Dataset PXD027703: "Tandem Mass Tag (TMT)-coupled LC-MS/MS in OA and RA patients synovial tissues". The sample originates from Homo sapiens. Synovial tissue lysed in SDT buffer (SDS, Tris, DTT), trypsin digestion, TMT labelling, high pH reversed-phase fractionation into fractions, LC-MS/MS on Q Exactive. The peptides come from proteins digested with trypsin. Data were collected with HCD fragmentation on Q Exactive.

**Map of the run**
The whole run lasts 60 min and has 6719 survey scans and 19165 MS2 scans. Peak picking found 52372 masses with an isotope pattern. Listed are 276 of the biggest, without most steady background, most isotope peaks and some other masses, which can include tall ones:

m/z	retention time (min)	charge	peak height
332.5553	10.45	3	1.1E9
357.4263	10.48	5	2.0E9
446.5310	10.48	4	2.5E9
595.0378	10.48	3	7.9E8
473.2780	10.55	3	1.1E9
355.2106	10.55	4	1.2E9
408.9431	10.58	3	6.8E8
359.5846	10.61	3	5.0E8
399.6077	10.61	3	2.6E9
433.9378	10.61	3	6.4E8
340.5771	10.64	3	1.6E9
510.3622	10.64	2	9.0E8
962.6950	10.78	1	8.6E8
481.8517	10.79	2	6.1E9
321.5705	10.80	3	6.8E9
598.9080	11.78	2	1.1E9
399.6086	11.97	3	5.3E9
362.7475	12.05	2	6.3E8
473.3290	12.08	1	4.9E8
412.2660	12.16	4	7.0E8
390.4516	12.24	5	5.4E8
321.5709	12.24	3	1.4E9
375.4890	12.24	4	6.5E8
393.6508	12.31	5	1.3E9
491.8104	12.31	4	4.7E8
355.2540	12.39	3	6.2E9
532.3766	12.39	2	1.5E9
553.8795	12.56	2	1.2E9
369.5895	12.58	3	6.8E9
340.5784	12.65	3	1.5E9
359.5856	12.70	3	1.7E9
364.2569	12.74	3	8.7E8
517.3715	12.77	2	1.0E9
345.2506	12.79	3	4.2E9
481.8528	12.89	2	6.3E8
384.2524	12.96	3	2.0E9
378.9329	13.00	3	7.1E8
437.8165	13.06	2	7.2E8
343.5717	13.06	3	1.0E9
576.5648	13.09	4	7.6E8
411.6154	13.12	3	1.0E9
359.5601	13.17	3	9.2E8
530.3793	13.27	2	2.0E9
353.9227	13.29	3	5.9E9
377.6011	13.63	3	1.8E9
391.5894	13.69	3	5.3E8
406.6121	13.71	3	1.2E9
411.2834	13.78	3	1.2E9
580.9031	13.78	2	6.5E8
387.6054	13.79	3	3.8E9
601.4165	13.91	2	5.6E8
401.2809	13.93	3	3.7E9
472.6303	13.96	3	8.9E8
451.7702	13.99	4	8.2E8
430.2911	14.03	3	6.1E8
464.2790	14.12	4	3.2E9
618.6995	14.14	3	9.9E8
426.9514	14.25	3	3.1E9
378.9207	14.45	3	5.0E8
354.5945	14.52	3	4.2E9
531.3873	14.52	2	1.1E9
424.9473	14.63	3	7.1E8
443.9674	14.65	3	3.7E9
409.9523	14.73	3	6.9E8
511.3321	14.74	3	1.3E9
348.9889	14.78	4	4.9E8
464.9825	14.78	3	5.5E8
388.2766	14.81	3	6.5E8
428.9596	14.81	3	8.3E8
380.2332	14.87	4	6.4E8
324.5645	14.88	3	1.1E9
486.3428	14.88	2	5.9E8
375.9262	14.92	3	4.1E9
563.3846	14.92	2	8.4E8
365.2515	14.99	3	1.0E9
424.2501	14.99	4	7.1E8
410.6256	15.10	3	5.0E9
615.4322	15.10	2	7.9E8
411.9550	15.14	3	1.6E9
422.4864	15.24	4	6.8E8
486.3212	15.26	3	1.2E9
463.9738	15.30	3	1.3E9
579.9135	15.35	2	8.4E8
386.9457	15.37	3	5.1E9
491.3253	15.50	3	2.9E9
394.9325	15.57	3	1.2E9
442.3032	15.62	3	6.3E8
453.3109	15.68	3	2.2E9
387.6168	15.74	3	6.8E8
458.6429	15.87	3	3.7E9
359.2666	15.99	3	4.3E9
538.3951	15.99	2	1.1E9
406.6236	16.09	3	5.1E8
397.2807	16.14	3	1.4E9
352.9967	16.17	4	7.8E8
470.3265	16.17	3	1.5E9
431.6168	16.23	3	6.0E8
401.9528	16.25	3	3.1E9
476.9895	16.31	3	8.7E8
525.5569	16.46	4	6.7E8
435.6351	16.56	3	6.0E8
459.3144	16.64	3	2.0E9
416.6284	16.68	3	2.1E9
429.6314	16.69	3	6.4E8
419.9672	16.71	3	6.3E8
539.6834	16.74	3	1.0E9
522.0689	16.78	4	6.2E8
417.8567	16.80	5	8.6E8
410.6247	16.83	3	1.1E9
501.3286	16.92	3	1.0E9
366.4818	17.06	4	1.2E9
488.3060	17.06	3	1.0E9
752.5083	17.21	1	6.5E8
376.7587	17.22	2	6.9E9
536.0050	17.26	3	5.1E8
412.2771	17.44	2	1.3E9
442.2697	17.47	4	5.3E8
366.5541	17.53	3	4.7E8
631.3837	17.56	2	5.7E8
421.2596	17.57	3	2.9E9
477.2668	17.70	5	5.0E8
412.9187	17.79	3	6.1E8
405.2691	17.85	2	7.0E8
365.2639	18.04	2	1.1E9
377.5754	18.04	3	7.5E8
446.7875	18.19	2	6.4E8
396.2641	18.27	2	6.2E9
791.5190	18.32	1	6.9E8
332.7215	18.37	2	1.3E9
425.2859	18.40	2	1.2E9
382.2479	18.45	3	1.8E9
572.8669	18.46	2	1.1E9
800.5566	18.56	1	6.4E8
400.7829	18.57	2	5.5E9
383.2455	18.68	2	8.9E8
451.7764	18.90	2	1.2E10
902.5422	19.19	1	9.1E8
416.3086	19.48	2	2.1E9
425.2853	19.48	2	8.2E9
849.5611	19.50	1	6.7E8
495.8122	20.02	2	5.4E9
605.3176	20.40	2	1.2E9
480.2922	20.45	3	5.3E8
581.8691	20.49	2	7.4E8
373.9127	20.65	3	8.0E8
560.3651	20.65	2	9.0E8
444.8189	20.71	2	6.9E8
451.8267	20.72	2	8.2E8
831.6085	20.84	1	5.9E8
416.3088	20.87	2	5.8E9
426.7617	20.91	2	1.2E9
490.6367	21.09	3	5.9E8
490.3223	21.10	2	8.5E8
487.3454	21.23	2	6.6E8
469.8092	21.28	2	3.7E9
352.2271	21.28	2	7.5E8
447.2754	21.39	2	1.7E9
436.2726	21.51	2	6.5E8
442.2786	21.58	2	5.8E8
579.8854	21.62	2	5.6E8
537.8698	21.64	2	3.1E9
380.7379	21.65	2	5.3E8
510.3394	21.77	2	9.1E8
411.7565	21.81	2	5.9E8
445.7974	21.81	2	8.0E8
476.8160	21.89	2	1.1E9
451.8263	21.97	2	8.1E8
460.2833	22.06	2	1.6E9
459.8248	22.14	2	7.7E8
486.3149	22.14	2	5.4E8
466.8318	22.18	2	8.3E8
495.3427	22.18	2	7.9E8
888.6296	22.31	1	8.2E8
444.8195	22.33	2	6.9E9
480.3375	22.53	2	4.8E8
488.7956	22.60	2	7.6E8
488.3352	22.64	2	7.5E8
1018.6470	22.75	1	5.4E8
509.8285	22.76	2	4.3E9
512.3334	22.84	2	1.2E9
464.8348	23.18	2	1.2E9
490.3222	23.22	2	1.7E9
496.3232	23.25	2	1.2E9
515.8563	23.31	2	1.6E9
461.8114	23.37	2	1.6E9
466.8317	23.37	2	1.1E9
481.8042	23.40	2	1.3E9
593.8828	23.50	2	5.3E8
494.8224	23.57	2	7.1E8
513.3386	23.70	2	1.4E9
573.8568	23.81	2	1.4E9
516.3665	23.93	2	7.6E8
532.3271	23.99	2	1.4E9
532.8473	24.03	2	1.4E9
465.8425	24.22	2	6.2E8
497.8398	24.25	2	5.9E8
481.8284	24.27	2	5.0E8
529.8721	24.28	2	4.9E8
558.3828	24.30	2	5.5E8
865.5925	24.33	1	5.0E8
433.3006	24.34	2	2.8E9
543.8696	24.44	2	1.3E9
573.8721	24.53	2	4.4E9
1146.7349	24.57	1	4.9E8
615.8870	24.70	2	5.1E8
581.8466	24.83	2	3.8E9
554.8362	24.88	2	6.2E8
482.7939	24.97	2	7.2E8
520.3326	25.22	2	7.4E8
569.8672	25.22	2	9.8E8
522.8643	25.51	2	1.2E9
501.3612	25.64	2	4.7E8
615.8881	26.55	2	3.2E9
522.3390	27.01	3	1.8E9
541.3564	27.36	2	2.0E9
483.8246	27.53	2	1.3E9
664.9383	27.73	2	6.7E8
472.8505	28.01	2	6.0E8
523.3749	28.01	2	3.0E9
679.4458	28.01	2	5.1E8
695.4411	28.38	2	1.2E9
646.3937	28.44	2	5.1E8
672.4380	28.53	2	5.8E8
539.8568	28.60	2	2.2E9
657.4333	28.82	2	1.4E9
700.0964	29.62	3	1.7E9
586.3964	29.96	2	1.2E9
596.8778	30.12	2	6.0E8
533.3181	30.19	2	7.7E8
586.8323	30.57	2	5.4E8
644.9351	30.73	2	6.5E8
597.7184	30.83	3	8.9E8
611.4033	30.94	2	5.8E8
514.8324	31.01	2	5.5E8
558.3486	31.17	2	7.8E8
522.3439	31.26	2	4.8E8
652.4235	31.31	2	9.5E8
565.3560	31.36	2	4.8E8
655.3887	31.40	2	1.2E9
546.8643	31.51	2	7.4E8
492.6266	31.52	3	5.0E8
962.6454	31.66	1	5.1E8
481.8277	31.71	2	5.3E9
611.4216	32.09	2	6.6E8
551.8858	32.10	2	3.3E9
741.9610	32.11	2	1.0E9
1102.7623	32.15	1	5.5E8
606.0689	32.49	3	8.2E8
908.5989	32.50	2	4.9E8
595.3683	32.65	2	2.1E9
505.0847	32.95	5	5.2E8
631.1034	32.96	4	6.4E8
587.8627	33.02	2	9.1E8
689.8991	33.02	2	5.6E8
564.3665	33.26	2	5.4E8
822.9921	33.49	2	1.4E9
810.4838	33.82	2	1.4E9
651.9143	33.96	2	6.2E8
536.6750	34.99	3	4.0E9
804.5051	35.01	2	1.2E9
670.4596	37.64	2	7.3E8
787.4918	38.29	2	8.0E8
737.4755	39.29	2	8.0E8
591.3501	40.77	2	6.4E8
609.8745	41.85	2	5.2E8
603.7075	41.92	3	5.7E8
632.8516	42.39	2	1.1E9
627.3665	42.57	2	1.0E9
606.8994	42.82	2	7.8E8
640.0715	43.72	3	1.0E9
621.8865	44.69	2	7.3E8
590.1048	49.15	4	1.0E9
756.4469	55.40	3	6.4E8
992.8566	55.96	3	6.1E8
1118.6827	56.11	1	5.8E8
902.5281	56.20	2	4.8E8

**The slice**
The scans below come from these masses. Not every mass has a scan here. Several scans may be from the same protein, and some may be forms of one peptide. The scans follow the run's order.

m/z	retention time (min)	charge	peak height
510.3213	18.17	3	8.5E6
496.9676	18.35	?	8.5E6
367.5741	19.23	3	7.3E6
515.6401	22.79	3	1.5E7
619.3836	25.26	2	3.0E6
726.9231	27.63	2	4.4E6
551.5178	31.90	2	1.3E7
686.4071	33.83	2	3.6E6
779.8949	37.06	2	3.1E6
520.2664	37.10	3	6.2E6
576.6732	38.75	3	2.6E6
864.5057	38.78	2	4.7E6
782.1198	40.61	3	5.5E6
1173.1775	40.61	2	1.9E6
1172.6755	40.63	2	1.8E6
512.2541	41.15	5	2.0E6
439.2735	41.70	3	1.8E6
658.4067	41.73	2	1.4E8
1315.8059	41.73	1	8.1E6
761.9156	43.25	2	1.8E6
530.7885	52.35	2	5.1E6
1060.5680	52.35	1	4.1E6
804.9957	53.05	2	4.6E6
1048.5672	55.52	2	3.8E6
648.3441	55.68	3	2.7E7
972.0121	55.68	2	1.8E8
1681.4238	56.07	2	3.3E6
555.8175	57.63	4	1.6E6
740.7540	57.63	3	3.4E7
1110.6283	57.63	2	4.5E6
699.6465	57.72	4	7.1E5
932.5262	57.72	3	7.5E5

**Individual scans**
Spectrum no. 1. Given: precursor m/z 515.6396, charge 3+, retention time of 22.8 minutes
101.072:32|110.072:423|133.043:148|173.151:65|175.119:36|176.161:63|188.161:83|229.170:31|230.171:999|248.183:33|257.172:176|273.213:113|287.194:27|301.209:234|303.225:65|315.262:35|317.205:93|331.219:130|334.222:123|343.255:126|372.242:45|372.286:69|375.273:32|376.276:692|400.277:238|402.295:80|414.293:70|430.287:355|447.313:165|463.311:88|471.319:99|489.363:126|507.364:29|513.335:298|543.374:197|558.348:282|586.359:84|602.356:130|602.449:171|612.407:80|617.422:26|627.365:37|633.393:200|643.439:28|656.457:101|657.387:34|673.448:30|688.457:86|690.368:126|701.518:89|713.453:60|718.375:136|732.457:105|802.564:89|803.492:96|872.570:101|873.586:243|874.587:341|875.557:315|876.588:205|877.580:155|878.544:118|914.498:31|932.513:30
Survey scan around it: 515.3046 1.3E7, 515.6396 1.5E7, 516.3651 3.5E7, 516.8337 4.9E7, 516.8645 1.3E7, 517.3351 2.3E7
Fragment assignments: nothing assigned
Best match: unidentified

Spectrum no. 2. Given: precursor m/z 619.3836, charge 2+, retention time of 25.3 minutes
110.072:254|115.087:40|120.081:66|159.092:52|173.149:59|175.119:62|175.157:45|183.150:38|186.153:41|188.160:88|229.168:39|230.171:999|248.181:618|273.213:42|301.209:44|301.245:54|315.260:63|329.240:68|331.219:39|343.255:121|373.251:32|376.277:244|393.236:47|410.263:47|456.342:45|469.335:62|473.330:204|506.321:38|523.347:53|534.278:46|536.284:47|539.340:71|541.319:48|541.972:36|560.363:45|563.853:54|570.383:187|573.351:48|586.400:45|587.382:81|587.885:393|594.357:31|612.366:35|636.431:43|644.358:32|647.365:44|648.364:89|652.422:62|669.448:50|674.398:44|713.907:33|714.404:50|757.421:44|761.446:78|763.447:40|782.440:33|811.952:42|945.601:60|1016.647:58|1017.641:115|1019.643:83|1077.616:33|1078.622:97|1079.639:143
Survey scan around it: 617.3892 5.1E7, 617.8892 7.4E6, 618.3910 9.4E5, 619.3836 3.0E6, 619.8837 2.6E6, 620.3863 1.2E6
Fragment assignments: 376.277 y1 | 539.340 y2 | 343.255 b1 | 456.342 b2 | 315.260 a1 | 230.171 tag ion
Best match: (tmt)-LLGEGYK(tmt)
Confidence in the match: toss-up
Other candidates: (tmt)-LLMSSTK(tmt) (long shot)
The evidence is split between these peptides.

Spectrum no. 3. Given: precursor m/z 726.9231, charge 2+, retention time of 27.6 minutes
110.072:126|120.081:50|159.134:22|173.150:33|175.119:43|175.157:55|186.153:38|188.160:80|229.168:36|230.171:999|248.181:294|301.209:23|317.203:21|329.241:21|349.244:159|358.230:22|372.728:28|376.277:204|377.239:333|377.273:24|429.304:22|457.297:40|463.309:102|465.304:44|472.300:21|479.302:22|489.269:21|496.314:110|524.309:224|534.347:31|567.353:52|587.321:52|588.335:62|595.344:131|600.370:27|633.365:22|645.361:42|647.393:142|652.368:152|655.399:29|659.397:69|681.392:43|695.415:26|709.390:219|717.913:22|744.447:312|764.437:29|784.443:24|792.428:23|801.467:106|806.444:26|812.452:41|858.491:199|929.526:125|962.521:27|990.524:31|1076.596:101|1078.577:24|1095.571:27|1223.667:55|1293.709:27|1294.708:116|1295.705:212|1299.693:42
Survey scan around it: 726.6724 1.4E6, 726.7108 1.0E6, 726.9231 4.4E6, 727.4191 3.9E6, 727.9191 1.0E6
Fragment assignments: 376.277 y1 | 463.309 y2 | 534.347 y3 | 647.393 y4 | 744.447 y5 | 372.728 y5++ | 801.467 y6 | 858.491 y7 | 929.526 y8 | 1076.596 y9 | 377.239 b1 | 524.309 b2 | 595.344 b3 | 652.368 b4 | 709.390 b5 | 806.444 b6 | 990.524 b8 | 784.443 y6-NH3 | 349.244 a1 | 496.314 a2 | 567.353 a3 | 681.392 a5 | 717.913 precursor-H2O++ | 120.081 immonium F | 230.171 tag ion
Best match: (tmt)-FFAGGPP(ox)ASK(tmt)
Confidence in the match: very likely
Protein: Matrix-remodeling-associated protein 5 (MXRA5, Q9NR99)

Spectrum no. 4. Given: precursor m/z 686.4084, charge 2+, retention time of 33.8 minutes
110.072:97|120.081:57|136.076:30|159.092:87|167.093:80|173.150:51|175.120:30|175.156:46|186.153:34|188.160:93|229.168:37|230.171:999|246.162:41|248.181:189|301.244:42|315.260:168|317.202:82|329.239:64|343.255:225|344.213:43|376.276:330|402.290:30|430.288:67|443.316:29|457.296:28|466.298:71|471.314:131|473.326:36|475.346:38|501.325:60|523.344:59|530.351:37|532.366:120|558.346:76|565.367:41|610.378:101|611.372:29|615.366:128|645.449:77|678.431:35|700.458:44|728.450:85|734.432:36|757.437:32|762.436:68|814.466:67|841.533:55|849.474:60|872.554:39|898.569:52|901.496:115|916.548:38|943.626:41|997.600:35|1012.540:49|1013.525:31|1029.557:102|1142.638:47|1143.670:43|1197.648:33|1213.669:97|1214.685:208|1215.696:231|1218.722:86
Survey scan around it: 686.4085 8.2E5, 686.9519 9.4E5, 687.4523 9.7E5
Fragment assignments: 376.276 y1 | 523.344 y2 | 610.378 y3 | 814.466 y5 | 901.496 y6 | 1029.557 y7 | 343.255 b1 | 471.314 b2 | 558.346 b3 | 615.366 b4 | 762.436 b5 | 849.474 b6 | 1012.540 y7-NH3 | 315.260 a1 | 443.316 a2 | 530.351 a3 | 120.081 immonium F | 230.171 tag ion
Best match: (tmt)-IQSGFSFK(tmt)
Confidence in the match: near certain
Protein: Regulator of microtubule dynamics protein 3 (RMDN3, Q96TC7)

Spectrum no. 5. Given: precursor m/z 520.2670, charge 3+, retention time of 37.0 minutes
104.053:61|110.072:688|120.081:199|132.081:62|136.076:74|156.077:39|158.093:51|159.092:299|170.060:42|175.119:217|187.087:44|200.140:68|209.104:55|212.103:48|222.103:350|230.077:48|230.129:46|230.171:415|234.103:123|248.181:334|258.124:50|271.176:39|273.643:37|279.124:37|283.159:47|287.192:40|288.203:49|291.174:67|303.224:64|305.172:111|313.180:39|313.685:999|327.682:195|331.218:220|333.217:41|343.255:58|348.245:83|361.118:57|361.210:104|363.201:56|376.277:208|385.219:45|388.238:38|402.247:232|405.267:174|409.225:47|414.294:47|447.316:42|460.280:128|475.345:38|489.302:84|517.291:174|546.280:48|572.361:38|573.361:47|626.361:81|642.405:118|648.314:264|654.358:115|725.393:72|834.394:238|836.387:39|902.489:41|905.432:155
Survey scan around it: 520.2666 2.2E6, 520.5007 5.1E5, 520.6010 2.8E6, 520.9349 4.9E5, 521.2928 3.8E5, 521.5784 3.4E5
Fragment assignments: 175.119 y1 | 288.203 y2 | 402.247 y3 | 648.314 y5 | 834.394 y6 | 905.432 y7 | 331.218 b1 | 654.358 b3 | 327.682 b3++ | 725.393 b4 | 363.201 b4++ | 158.093 y1-NH3 | 271.176 y2-NH3 | 385.219 y3-NH3 | 303.224 a1 | 489.302 a2 | 626.361 a3 | 209.104 int(HA) | 230.077 int(DN) | 230.129 int(AW-CO) | 258.124 int(AW) | 361.118 int(MDN) | 104.053 immonium M | 110.072 immonium H | 159.092 immonium W | 230.171 tag ion
Best match: (tmt)-TWHAWMDNIR
Confidence in the match: near certain
Protein: Valine--tRNA ligase (VARS1, P26640)

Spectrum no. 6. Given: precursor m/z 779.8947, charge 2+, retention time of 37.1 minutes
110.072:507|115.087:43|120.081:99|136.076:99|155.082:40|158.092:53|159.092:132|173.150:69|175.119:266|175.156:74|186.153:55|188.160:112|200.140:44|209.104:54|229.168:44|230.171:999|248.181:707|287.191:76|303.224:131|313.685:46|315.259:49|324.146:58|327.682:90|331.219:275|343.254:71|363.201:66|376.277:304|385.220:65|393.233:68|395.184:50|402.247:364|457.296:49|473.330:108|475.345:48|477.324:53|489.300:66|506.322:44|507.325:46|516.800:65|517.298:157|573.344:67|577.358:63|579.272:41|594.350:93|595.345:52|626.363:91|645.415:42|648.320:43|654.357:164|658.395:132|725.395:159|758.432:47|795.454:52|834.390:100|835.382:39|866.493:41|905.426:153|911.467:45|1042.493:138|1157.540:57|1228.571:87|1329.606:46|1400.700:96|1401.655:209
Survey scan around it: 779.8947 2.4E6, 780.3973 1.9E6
The same neutral mass as scan 5, in a different charge state and at about the same time. The peaks in common include scan 5's b1, b3, b4, y1, y3, y5, y6 and y7.
Fragment assignments: 175.119 y1 | 402.247 y3 | 648.320 y5 | 834.390 y6 | 905.426 y7 | 1228.571 y9 | 331.219 b1 | 517.298 b2 | 654.357 b3 | 725.395 b4 | 911.467 b5 | 1157.540 b7 | 579.272 b7++ | 158.092 y1-NH3 | 385.220 y3-NH3 | 303.224 a1 | 489.300 a2 | 626.363 a3 | 395.184 int(WHA) | 110.072 immonium H | 159.092 immonium W | 230.171 tag ion
Best match: (tmt)-TWHAWMDNIR
Confidence in the match: near certain
Protein: Valine--tRNA ligase (VARS1, P26640)

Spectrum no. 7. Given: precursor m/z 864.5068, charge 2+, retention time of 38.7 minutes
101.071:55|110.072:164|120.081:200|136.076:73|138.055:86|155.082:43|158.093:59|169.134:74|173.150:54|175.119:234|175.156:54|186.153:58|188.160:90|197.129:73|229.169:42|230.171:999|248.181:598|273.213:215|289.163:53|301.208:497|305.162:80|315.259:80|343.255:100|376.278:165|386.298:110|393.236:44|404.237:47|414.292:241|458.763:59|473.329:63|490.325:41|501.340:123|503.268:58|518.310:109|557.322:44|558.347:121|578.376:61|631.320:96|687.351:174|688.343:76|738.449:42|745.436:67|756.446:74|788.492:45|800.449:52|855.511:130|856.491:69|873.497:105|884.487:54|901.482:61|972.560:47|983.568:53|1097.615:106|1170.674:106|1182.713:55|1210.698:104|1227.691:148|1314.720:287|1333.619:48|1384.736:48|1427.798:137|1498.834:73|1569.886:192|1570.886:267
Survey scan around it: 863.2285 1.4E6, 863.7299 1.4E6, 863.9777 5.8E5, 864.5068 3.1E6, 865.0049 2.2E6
Fragment assignments: 175.119 y1 | 518.310 y4 | 745.436 y7 | 873.497 y8 | 972.560 y9 | 1170.674 y11 | 1227.691 y12 | 1314.720 y13 | 1427.798 y14 | 301.208 b1 | 414.292 b2 | 558.347 b4 | 756.446 b6 | 855.511 b7 | 983.568 b8 | 1097.615 b10 | 1210.698 b11 | 158.093 y1-NH3 | 305.162 y2-NH3 | 273.213 a1 | 386.298 a2 | 473.329 a3 | 1182.713 a11 | 155.082 int(GP) | 169.134 int(PV-CO) | 197.129 int(PV) | 101.071 immonium Q | 120.081 immonium F | 230.171 tag ion
Best match: (tmt)-AISGPTVQGGLPVFR
Confidence in the match: near certain
Protein: Phospholipase B-like 1 (PLBD1, Q6P4A8)

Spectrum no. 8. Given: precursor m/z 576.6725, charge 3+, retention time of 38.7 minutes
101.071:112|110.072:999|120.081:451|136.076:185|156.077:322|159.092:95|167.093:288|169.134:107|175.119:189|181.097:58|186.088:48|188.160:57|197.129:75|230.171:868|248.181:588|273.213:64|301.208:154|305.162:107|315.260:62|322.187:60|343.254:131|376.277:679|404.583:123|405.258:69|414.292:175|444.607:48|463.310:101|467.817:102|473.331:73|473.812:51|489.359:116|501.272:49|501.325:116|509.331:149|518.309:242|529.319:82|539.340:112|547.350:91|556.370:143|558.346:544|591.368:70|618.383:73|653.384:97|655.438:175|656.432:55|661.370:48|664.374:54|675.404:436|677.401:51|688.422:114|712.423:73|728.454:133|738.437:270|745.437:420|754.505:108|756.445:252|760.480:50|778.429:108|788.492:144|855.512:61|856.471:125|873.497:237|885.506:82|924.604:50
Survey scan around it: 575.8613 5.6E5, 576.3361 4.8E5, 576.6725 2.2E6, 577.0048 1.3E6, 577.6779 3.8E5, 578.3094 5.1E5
Same neutral mass as scan 7, in a different charge state and at about the same time. Recurring here: that scan's b2, b4, b6, b7, y1, y4, y7 and y8.
Fragment assignments: 175.119 y1 | 322.187 y2 | 518.309 y4 | 688.422 y6 | 745.437 y7 | 873.497 y8 | 301.208 b1 | 414.292 b2 | 501.325 b3 | 558.346 b4 | 756.445 b6 | 855.512 b7 | 305.162 y2-NH3 | 856.471 y8-NH3 | 738.437 b6-H2O | 273.213 a1 | 473.331 a3 | 728.454 a6 | 101.071 immonium Q | 120.081 immonium F | 230.171 tag ion
Best match: (tmt)-AISGPTVQGGLPVFR
Confidence in the match: near certain
Protein: Phospholipase B-like 1 (PLBD1, Q6P4A8)

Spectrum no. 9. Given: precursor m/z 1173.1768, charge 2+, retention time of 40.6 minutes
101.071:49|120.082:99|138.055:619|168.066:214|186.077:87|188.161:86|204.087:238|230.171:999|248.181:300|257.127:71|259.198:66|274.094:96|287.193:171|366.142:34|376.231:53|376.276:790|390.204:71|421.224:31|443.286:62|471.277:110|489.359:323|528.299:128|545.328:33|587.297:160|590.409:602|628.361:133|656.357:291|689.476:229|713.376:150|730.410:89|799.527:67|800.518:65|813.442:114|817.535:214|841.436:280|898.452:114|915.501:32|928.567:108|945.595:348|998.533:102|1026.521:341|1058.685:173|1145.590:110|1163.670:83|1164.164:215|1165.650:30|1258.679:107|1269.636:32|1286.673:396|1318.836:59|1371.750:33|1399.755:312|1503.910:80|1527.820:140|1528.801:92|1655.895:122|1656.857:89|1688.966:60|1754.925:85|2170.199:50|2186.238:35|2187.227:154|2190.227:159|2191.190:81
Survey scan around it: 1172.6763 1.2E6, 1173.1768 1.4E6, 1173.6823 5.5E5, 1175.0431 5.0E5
Fragment assignments: 376.276 y1 | 489.359 y2 | 590.409 y3 | 689.476 y4 | 817.535 y5 | 945.595 y6 | 1058.685 y7 | 1318.836 y9 | 1503.910 y11 | 287.193 b1 | 471.277 b3 | 528.299 b4 | 656.357 b5 | 713.376 b6 | 841.436 b7 | 898.452 b8 | 1026.521 b9 | 1286.673 b11 | 1399.755 b12 | 1527.820 b13 | 1754.925 b15 | 799.527 y5-H2O | 800.518 y5-NH3 | 928.567 y6-NH3 | 1269.636 b11-NH3 | 259.198 a1 | 443.286 a3 | 628.361 a5 | 813.442 a7 | 1258.679 a11 | 1163.670 precursor-H2O++ | 1164.164 precursor-NH3++ | 257.127 int(QQ) | 101.071 immonium Q | 120.082 immonium F | 230.171 tag ion
Best match: (tmt)-GPSGQGQGQFLIQQVTLK(tmt) as its M+1 isotope
Confidence in the match: near certain
Protein: Mannosyl-oligosaccharide glucosidase (MOGS, Q13724)

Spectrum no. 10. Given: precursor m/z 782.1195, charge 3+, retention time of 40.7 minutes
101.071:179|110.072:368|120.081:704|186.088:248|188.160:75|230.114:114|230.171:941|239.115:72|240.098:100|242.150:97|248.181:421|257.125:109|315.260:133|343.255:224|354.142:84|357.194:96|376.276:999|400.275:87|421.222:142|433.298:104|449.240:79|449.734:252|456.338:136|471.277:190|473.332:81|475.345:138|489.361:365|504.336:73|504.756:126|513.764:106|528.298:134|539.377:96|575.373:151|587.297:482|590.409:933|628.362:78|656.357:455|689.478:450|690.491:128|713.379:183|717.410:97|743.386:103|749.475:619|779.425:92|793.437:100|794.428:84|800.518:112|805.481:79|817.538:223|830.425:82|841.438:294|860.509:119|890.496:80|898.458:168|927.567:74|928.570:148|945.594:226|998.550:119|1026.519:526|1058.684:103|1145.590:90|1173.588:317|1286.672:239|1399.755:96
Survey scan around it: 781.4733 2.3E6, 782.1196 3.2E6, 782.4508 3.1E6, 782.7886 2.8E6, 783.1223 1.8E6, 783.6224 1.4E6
Fragment assignments: 376.276 y1 | 489.361 y2 | 590.409 y3 | 689.478 y4 | 817.538 y5 | 945.594 y6 | 1058.684 y7 | 471.277 b3 | 528.298 b4 | 656.357 b5 | 713.379 b6 | 841.438 b7 | 898.458 b8 | 1026.519 b9 | 1173.588 b10 | 1286.672 b11 | 1399.755 b12 | 928.570 y6-NH3 | 628.362 a5 | 1145.590 a10 | 186.088 int(GQ) | 242.150 int(IQ) | 257.125 int(QQ) | 101.071 immonium Q | 120.081 immonium F | 230.171 tag ion
Best match: (tmt)-GPSGQGQGQFLIQQVTLK(tmt)
Confidence in the match: near certain
Protein: Mannosyl-oligosaccharide glucosidase (MOGS, Q13724)

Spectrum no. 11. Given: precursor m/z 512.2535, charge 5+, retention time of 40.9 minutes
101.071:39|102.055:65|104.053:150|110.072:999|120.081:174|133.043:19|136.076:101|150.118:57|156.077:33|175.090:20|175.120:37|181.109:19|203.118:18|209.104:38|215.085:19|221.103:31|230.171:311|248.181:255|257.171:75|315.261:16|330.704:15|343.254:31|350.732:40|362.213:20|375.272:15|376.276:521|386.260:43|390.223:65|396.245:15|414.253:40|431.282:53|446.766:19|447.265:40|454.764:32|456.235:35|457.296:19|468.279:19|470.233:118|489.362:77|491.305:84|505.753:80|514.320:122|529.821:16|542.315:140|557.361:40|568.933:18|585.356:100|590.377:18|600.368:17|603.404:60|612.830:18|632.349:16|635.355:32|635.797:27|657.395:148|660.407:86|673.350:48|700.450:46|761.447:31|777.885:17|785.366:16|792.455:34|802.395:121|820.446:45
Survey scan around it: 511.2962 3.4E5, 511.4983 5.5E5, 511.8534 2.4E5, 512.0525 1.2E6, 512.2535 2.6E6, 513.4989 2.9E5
Fragment assignments: 376.276 y1 | 257.171 y2++ | 660.407 y3 | 330.704 y3++ | 761.447 y4 | 454.764 y5++ | 414.253 b2 | 542.315 b3 | 673.350 b4 | 802.395 b5 | 470.233 b6++ | 505.753 b7++ | 635.797 b9++ | 396.245 b2-H2O | 785.366 b5-NH3 | 386.260 a2 | 514.320 a3 | 181.109 int(HA-CO) | 209.104 int(HA) | 101.071 immonium Q | 102.055 immonium E | 104.053 immonium M | 110.072 immonium H | 120.081 immonium F | 230.171 tag ion
Best match: (tmt)-PSQMEHAMETMM(ox)FTFHK(tmt)
Confidence in the match: toss-up
Other candidates: (tmt)-PSQMEHAMETM(ox)MFTFHK(tmt) (long shot); (tmt)-PSQMEHAM(ox)ETMMFTFHK(tmt) (long shot)
The fragments leave the site open.
Protein: Protein S100-A10 (S100A10, P60903)

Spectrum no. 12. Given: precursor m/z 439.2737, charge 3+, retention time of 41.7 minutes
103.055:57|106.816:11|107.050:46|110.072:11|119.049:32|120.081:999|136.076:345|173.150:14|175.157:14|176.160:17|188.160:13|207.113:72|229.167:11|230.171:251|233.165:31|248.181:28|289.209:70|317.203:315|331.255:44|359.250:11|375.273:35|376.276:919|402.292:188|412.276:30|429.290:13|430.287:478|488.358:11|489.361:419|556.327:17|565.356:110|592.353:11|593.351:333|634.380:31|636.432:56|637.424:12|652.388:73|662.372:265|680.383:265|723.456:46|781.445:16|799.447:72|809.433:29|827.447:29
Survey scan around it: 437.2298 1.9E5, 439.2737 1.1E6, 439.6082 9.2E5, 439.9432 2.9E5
Fragment assignments: 376.276 y1 | 489.361 y2 | 636.432 y3 | 723.456 y4 | 317.203 b1 | 430.287 b2 | 593.351 b3 | 680.383 b4 | 827.447 b5 | 359.250 y1-NH3 | 412.276 b2-H2O | 662.372 b4-H2O | 809.433 b5-H2O | 289.209 a1 | 402.292 a2 | 565.356 a3 | 652.388 a4 | 120.081 immonium F | 136.076 immonium Y | 230.171 tag ion
Best match: (tmt)-SLYSFIK(tmt)
Confidence in the match: near certain
Protein: Annexin A4 (ANXA4, P09525)

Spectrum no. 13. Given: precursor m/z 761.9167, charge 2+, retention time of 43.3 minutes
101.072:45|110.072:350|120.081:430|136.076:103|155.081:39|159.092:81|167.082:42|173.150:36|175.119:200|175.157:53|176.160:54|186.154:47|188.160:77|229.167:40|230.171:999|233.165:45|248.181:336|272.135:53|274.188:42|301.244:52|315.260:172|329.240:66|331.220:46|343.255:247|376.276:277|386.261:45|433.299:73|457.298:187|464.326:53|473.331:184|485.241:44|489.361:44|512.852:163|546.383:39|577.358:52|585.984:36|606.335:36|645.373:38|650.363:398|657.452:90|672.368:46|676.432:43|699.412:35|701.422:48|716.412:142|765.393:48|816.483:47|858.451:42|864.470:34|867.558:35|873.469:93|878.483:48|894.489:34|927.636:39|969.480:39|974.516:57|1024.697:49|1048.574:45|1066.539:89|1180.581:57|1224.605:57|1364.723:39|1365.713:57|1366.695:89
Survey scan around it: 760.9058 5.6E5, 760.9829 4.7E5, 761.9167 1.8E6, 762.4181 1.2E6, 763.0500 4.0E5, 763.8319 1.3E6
Fragment assignments: 175.119 y1 | 650.363 y5 | 765.393 y6 | 969.480 y8 | 485.241 y8++ | 1066.539 y9 | 1180.581 y10 | 343.255 b1 | 457.298 b2 | 701.422 b4 | 873.469 b6 | 974.516 b7 | 272.135 y2-NH3 | 315.260 a1 | 120.081 immonium F | 230.171 tag ion
Best match: (tmt)-LNPFGN(deam)TFLNR
Confidence in the match: near certain
Protein: EH domain-containing protein 2 (EHD2, Q9NZN4)

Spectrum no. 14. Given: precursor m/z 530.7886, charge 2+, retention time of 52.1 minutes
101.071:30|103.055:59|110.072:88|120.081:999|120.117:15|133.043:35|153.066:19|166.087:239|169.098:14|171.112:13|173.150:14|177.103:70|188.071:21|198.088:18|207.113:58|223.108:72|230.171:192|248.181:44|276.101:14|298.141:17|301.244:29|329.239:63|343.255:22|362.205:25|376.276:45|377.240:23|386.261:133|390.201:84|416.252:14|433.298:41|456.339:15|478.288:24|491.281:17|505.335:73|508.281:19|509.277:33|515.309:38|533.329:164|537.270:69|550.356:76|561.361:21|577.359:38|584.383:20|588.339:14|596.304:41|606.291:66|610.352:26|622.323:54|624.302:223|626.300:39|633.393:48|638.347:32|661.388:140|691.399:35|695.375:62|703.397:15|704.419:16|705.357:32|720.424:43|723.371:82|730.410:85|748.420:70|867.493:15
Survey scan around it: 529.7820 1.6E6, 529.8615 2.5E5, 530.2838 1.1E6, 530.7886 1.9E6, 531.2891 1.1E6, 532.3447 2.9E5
Fragment assignments: 166.087 y1 | 329.239 b1 | 386.261 b2 | 533.329 b3 | 661.388 b4 | 748.420 b5 | 730.410 b5-H2O | 301.244 a1 | 505.335 a3 | 633.393 a4 | 720.424 a5 | 101.071 immonium Q | 120.081 immonium F | 230.171 tag ion
Best match: (tmt)-VGFQSFF
Confidence in the match: near certain
Protein: Protein S100-A10 (S100A10, P60903)

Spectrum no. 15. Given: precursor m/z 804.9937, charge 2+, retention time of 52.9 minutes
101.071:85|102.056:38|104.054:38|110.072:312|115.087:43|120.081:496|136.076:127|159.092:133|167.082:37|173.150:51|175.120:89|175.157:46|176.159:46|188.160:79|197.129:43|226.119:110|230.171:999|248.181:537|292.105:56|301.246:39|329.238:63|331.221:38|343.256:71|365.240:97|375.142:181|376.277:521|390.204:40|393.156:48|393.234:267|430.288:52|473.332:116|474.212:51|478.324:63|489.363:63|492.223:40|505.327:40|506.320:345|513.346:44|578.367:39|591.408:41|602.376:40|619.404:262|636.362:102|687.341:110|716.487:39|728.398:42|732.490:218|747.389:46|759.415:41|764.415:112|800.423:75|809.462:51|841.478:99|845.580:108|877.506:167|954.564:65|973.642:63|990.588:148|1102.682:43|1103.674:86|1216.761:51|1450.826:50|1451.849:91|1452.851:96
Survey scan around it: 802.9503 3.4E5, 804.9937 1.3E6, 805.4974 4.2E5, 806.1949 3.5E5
Fragment assignments: 376.277 y1 | 636.362 y3 | 764.415 y4 | 877.506 y5 | 990.588 y6 | 1103.674 y7 | 1216.761 y8 | 393.234 b1 | 506.320 b2 | 619.404 b3 | 732.490 b4 | 845.580 b5 | 973.642 b6 | 1102.682 b7 | 747.389 y4-NH3 | 365.240 a1 | 478.324 a2 | 591.408 a3 | 101.071 immonium Q | 102.056 immonium E | 104.054 immonium M | 136.076 immonium Y | 230.171 tag ion
Best match: (tmt)-YLILLQEMK(tmt)
Confidence in the match: near certain
Protein: TBC1 domain family member 2B (TBC1D2B, Q9UPU7)

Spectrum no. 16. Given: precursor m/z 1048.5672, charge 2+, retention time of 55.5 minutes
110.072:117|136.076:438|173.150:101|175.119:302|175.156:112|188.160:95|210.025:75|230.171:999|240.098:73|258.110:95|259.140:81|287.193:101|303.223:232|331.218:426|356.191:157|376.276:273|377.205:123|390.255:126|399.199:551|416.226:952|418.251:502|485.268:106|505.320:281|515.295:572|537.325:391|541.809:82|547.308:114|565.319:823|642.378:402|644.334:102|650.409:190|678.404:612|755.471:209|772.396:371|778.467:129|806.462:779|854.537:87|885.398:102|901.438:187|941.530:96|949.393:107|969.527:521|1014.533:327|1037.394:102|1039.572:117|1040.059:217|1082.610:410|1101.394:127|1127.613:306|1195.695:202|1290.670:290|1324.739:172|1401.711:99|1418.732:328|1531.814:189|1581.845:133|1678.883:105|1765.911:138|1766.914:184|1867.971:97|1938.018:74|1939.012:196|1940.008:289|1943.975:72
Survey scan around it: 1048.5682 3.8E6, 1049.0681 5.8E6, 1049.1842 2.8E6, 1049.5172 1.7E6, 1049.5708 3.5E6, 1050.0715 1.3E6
Fragment assignments: 175.119 y1 | 416.226 y4 | 515.295 y5 | 644.334 y6 | 772.396 y7 | 901.438 y8 | 1127.613 y10 | 1290.670 y11 | 1418.732 y12 | 1531.814 y13 | 1678.883 y14 | 1765.911 y15 | 331.218 b1 | 418.251 b2 | 565.319 b3 | 678.404 b4 | 806.462 b5 | 969.527 b6 | 1082.610 b7 | 1195.695 b8 | 1324.739 b9 | 1581.845 b11 | 399.199 y4-NH3 | 1401.711 y12-NH3 | 547.308 b3-H2O | 303.223 a1 | 390.255 a2 | 537.325 a3 | 650.409 a4 | 778.467 a5 | 941.530 a6 | 1040.059 precursor-NH3++ | 240.098 int(EQ-H2O) | 258.110 int(EQ) | 136.076 immonium Y | 230.171 tag ion | 1766.914 y15 13C
Best match: (tmt)-TSFIQYLLEQEVPGSR
Confidence in the match: near certain
Protein: EH domain-containing protein 2 (EHD2, Q9NZN4)

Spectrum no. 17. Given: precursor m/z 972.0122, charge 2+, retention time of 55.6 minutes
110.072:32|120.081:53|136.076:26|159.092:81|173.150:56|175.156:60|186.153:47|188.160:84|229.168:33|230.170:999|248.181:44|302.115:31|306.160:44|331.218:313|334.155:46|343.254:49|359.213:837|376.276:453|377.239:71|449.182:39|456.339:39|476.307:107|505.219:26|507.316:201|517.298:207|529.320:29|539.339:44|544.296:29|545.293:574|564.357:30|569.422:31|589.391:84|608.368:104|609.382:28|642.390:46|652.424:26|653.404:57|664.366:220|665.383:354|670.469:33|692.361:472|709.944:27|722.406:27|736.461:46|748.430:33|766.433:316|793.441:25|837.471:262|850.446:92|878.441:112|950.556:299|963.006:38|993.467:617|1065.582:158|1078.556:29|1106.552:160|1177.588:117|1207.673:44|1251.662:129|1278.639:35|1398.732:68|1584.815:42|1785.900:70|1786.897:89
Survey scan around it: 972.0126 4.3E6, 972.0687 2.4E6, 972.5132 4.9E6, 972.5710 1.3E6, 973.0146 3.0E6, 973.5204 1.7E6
Fragment assignments: 376.276 y1 | 507.316 y2 | 608.368 y3 | 665.383 y4 | 766.433 y5 | 837.471 y6 | 950.556 y7 | 1065.582 y8 | 1251.662 y9 | 1398.732 y10 | 1584.815 y11 | 359.213 b1 | 545.293 b2 | 692.361 b3 | 878.441 b4 | 993.467 b5 | 1106.552 b6 | 1177.588 b7 | 1278.639 b8 | 748.430 y5-H2O | 331.218 a1 | 517.298 a2 | 664.366 a3 | 850.446 a4 | 1078.556 a6 | 963.006 precursor-H2O++ | 302.115 int(WD) | 306.160 int(WF-CO) | 334.155 int(WF) | 449.182 int(FWD) | 120.081 immonium F | 159.092 immonium W | 230.170 tag ion
Best match: (tmt)-EWFWDLATGTMK(tmt)
Confidence in the match: near certain
Protein: Hemopexin (HPX, P02790)

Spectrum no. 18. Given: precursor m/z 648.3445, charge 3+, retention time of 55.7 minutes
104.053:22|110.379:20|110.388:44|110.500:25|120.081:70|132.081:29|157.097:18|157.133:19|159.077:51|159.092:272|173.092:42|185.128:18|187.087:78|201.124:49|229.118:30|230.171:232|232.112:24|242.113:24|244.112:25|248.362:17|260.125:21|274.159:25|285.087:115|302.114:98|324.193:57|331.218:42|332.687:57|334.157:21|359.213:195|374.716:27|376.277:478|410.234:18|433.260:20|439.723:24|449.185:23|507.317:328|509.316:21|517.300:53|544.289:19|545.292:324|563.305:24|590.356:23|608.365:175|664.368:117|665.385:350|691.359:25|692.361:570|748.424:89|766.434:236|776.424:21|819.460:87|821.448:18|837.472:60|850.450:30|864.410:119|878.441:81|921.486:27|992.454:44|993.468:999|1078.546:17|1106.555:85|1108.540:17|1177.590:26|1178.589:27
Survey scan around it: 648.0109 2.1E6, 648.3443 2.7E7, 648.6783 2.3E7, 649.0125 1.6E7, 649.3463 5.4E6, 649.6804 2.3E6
Same neutral mass as scan 17, in a different charge state and at about the same time. Recurring here: scan 17's b6, b7, y1, y2, y3, y4, y5 and y6.
Fragment assignments: 376.277 y1 | 507.317 y2 | 608.365 y3 | 665.385 y4 | 766.434 y5 | 837.472 y6 | 359.213 b1 | 545.292 b2 | 692.361 b3 | 878.441 b4 | 993.468 b5 | 1106.555 b6 | 1177.590 b7 | 590.356 y3-H2O | 324.193 y4-H2O++ | 748.424 y5-H2O | 374.716 y5-H2O++ | 819.460 y6-H2O | 410.234 y6-H2O++ | 691.359 y10-NH3++ | 331.218 a1 | 517.300 a2 | 664.368 a3 | 850.450 a4 | 157.133 int(LA-CO) | 159.077 int(TG) | 173.092 int(AT) | 185.128 int(LA) | 201.124 int(DL-CO) | 229.118 int(DL) | 242.113 int(TGT-H2O) | 260.125 int(TGT) | 302.114 int(WD) | 334.157 int(WF) | 449.185 int(FWD) | 104.053 immonium M | 120.081 immonium F | 159.092 immonium W | 230.171 tag ion | 1178.589 b7 13C
Best match: (tmt)-EWFWDLATGTMK(tmt)
Confidence in the match: near certain
Protein: Hemopexin (HPX, P02790)

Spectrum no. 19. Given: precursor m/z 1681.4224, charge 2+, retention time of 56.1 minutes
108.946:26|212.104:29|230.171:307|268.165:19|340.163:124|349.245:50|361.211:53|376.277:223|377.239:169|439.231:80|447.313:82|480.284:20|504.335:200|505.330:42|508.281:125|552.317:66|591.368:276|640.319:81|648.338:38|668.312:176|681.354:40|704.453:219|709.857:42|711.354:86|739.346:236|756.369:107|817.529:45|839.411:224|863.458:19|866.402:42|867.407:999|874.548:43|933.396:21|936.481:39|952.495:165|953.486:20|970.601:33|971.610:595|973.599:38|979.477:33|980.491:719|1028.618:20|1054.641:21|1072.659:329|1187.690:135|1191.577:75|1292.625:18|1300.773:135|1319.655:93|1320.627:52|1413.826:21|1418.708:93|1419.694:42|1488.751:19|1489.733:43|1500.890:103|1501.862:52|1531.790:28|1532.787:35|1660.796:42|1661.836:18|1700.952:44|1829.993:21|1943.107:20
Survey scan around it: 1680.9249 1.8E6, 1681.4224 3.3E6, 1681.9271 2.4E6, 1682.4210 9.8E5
Fragment assignments: 376.277 y1 | 447.313 y2 | 504.335 y3 | 591.368 y4 | 704.453 y5 | 817.529 y6 | 874.548 y7 | 971.610 y8 | 1072.659 y9 | 1187.690 y10 | 1300.773 y11 | 1500.890 y13 | 1943.107 y17 | 377.239 b1 | 508.281 b2 | 668.312 b3 | 739.346 b4 | 867.407 b5 | 980.491 b6 | 1191.577 b8 | 1319.655 b9 | 1418.708 b10 | 1531.790 b11 | 1054.641 y9-H2O | 349.245 a1 | 480.284 a2 | 640.319 a3 | 711.354 a4 | 839.411 a5 | 952.495 a6 | 212.104 int(PN) | 268.165 int(PGI) | 340.163 int(PNQ) | 439.231 int(PNQV) | 552.317 int(PNQVL) | 681.354 int(PNQVLE) | 230.171 tag ion | 1532.787 b11 13C
Best match: (tmt)-FMC(cam)AQLPNQVLESISIIDTPGILSGAK(tmt) as its M+1 isotope
Confidence in the match: likely
Other candidates: (tmt)-FMC(cam)AQLPNQ(deam)VLESISIIDTPGILSGAK(tmt) (long shot)
The extra dalton could be deamidation or an isotope peak.
Protein: EH domain-containing protein 2 (EHD2, Q9NZN4)

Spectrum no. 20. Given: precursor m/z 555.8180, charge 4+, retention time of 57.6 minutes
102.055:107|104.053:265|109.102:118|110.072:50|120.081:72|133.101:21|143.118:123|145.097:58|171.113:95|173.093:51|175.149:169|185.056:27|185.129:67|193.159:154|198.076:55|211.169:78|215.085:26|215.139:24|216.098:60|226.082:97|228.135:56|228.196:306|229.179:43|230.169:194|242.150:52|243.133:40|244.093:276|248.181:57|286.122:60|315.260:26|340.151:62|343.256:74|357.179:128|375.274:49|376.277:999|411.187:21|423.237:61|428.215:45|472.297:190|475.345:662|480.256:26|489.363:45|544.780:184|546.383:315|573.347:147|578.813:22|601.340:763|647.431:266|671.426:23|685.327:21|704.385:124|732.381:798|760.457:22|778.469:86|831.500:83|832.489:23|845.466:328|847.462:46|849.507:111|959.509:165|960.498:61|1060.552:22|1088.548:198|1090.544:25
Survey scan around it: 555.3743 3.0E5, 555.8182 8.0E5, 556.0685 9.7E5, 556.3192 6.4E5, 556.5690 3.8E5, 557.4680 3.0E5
Fragment assignments: 376.277 y1 | 475.345 y2 | 546.383 y3 | 647.431 y4 | 778.469 y5 | 849.507 y6 | 343.256 b1 | 472.297 b2 | 601.340 b3 | 732.381 b4 | 845.466 b5 | 959.509 b6 | 1088.548 b7 | 760.457 y5-H2O | 831.500 y6-H2O | 832.489 y6-NH3 | 315.260 a1 | 573.347 a3 | 704.385 a4 | 1060.552 a7 | 143.118 int(AV-CO) | 145.097 int(TA-CO) | 171.113 int(AV) | 173.093 int(TA) | 185.129 int(LA) | 215.139 int(EL-CO) | 216.098 int(NE-CO) | 226.082 int(NE-H2O) | 228.135 int(IN) | 242.150 int(AVA) | 243.133 int(EL) | 244.093 int(NE) | 357.179 int(INE) | 428.215 int(NELA) | 102.055 immonium E | 104.053 immonium M | 230.169 tag ion
Best match: (tmt)-LEEMINELAVAMTAVK(tmt)
Confidence in the match: near certain
Protein: Transmembrane emp24 domain-containing protein 2 (TMED2, Q15363)

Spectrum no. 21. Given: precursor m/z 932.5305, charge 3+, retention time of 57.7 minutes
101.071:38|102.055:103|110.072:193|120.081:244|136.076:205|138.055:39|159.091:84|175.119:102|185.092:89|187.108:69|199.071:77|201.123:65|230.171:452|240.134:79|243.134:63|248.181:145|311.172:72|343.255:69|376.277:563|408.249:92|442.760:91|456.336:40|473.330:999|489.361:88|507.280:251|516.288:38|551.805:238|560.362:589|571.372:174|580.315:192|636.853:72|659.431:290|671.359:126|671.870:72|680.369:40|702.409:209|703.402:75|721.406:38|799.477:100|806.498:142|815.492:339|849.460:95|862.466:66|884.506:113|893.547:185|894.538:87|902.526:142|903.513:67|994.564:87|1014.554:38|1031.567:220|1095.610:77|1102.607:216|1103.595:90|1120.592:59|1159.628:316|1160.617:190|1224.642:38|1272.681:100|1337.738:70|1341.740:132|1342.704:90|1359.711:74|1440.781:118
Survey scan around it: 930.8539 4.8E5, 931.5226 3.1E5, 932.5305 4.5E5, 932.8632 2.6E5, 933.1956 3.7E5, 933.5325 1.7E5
Fragment assignments: 376.277 y1 | 473.330 y2 | 560.362 y3 | 659.431 y4 | 806.498 y5 | 343.255 b1 | 456.336 b2 | 571.372 b3 | 702.409 b4 | 815.492 b5 | 902.526 b6 | 1031.567 b7 | 1102.607 b8 | 1159.628 b9 | 884.506 b6-H2O | 1341.740 b11-H2O | 185.092 int(SP) | 187.108 int(SV) | 201.123 int(LS) | 243.134 int(IE) | 102.055 immonium E | 120.081 immonium F | 230.171 tag ion
Best match: (tmt)-LIDMLSEAGLSVIETTSFVSPK(tmt)
Confidence in the match: very likely
Protein: Hydroxymethylglutaryl-CoA lyase, mitochondrial (HMGCL, P35914)

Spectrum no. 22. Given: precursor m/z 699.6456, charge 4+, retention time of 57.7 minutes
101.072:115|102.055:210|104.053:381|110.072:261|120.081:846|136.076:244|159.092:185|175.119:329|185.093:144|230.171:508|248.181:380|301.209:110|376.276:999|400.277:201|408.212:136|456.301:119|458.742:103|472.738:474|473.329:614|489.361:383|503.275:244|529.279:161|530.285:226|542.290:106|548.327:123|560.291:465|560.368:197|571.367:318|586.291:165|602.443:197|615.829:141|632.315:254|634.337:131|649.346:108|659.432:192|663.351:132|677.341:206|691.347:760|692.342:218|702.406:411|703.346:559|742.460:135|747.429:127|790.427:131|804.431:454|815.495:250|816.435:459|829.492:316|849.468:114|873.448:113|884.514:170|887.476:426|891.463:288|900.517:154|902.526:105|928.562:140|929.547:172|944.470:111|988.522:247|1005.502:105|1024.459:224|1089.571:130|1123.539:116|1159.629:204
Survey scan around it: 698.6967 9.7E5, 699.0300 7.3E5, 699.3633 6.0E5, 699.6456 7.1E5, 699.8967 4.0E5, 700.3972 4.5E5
Same neutral mass as scan 21, in a different charge state and at about the same time. Recurring here: scan 21's b4, b5, b6, b9, y1, y2, y3 and y4.
Fragment assignments: 376.276 y1 | 473.329 y2 | 560.368 y3 | 659.432 y4 | 548.327 y8++ | 571.367 b3 | 702.406 b4 | 815.495 b5 | 902.526 b6 | 1159.629 b9 | 456.301 y2-NH3 | 884.514 b6-H2O | 102.055 immonium E | 104.053 immonium M | 120.081 immonium F | 230.171 tag ion
Best match: (tmt)-LIDMLSEAGLSVIETTSFVSPK(tmt)
Confidence in the match: very likely
Protein: Hydroxymethylglutaryl-CoA lyase, mitochondrial (HMGCL, P35914)
Probably mixed in: (tmt)-AVC(cam)MLSNTTAIAEAWAR, charge 3, m/z 698.69; its peaks: 175.119 y1 | 400.277 b2 | 503.275 y4 | 632.315 y5 | 691.347 b4 | 804.431 b5 | 816.435 y7 | 887.476 y8 | 891.463 b6 | 988.522 y9 | 1089.571 y10

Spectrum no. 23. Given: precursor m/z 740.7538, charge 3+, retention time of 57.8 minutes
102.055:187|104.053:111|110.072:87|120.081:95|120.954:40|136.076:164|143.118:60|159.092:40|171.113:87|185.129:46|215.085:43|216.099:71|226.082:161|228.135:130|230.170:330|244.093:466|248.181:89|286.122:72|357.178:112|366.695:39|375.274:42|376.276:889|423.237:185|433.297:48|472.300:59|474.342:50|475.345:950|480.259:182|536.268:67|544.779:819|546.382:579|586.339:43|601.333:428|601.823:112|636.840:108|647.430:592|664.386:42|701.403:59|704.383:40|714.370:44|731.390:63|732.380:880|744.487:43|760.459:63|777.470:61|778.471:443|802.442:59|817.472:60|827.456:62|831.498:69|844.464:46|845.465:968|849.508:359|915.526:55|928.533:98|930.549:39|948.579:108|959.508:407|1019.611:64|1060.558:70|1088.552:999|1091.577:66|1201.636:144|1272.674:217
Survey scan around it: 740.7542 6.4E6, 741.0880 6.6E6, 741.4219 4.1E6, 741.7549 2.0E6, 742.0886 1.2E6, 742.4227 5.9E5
Same neutral mass as scan 20, in a different charge state and at about the same time. Shared peaks include that scan's b6, b7, y1, y2, y3, y4, y5 and y6.
Fragment assignments: 376.276 y1 | 475.345 y2 | 546.382 y3 | 647.430 y4 | 778.471 y5 | 849.508 y6 | 948.579 y7 | 1019.611 y8 | 472.300 b2 | 732.380 b4 | 845.465 b5 | 959.508 b6 | 1088.552 b7 | 1201.636 b8 | 1272.674 b9 | 760.459 y5-H2O | 831.498 y6-H2O | 714.370 b4-H2O | 827.456 b5-H2O | 704.383 a4 | 817.472 a5 | 1060.558 a7 | 143.118 int(AV-CO) | 171.113 int(AV) | 185.129 int(LA) | 216.099 int(NE-CO) | 226.082 int(NE-H2O) | 228.135 int(IN) | 244.093 int(NE) | 357.178 int(INE) | 102.055 immonium E | 104.053 immonium M | 230.170 tag ion
Best match: (tmt)-LEEMINELAVAMTAVK(tmt)
Confidence in the match: near certain
Protein: Transmembrane emp24 domain-containing protein 2 (TMED2, Q15363)

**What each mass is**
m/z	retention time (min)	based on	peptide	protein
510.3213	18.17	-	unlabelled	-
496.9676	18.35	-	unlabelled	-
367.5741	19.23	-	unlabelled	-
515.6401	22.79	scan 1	unlabelled	-
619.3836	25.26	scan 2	(tmt)-LLGEGYK(tmt) (only a guess)	-
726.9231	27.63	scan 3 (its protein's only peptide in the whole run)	(tmt)-FFAGGPP(ox)ASK(tmt)	MXRA5 (rests on one peptide)
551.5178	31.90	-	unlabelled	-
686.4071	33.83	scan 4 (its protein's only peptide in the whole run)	(tmt)-IQSGFSFK(tmt)	RMDN3 (rests on one peptide)
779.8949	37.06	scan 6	(tmt)-TWHAWMDNIR	VARS1
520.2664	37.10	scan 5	(tmt)-TWHAWMDNIR	VARS1
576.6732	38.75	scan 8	(tmt)-AISGPTVQGGLPVFR	PLBD1
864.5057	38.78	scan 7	(tmt)-AISGPTVQGGLPVFR	PLBD1
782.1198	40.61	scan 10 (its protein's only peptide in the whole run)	(tmt)-GPSGQGQGQFLIQQVTLK(tmt)	MOGS (rests on one peptide)
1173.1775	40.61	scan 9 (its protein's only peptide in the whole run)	(tmt)-GPSGQGQGQFLIQQVTLK(tmt) as its M+1 isotope	MOGS (rests on one peptide)
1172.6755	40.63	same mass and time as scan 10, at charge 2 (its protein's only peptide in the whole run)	(tmt)-GPSGQGQGQFLIQQVTLK(tmt)	MOGS (rests on one peptide)
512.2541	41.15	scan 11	(tmt)-PSQMEHAMETMM(ox)FTFHK(tmt) (site uncertain)	S100A10
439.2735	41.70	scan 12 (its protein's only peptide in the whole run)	(tmt)-SLYSFIK(tmt)	ANXA4 (rests on one peptide)
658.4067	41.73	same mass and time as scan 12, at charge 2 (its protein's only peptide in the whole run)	(tmt)-SLYSFIK(tmt)	ANXA4 (rests on one peptide)
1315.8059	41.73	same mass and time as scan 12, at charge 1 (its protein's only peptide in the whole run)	(tmt)-SLYSFIK(tmt)	ANXA4 (rests on one peptide)
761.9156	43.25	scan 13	(tmt)-LNPFGN(deam)TFLNR	EHD2
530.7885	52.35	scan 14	(tmt)-VGFQSFF	S100A10
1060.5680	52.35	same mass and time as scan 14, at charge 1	(tmt)-VGFQSFF	S100A10
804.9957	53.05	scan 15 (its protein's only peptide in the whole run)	(tmt)-YLILLQEMK(tmt)	TBC1D2B (rests on one peptide)
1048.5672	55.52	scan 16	(tmt)-TSFIQYLLEQEVPGSR	EHD2
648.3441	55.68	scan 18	(tmt)-EWFWDLATGTMK(tmt)	HPX
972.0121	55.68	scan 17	(tmt)-EWFWDLATGTMK(tmt)	HPX
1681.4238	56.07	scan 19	(tmt)-FMC(cam)AQLPNQVLESISIIDTPGILSGAK(tmt) as its M+1 isotope (uncertain)	EHD2
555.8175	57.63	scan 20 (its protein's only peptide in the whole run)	(tmt)-LEEMINELAVAMTAVK(tmt)	TMED2 (rests on one peptide)
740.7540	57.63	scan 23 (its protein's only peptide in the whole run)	(tmt)-LEEMINELAVAMTAVK(tmt)	TMED2 (rests on one peptide)
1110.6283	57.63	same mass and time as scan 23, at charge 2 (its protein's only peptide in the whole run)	(tmt)-LEEMINELAVAMTAVK(tmt)	TMED2 (rests on one peptide)
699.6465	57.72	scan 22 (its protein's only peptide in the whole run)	(tmt)-LIDMLSEAGLSVIETTSFVSPK(tmt)	HMGCL (rests on one peptide)
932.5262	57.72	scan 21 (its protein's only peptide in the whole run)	(tmt)-LIDMLSEAGLSVIETTSFVSPK(tmt)	HMGCL (rests on one peptide)

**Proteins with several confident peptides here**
- Scans 11 and 14: 2 peptides of Protein S100-A10 (S100A10, P60903). These scans cover residues 2-18 and 67-73 of its 97 residues.
- Scans 13, 16 and 19: 3 peptides of EH domain-containing protein 2 (EHD2, Q9NZN4). These scans cover residues 72-87 and 125-162 of its 543 residues.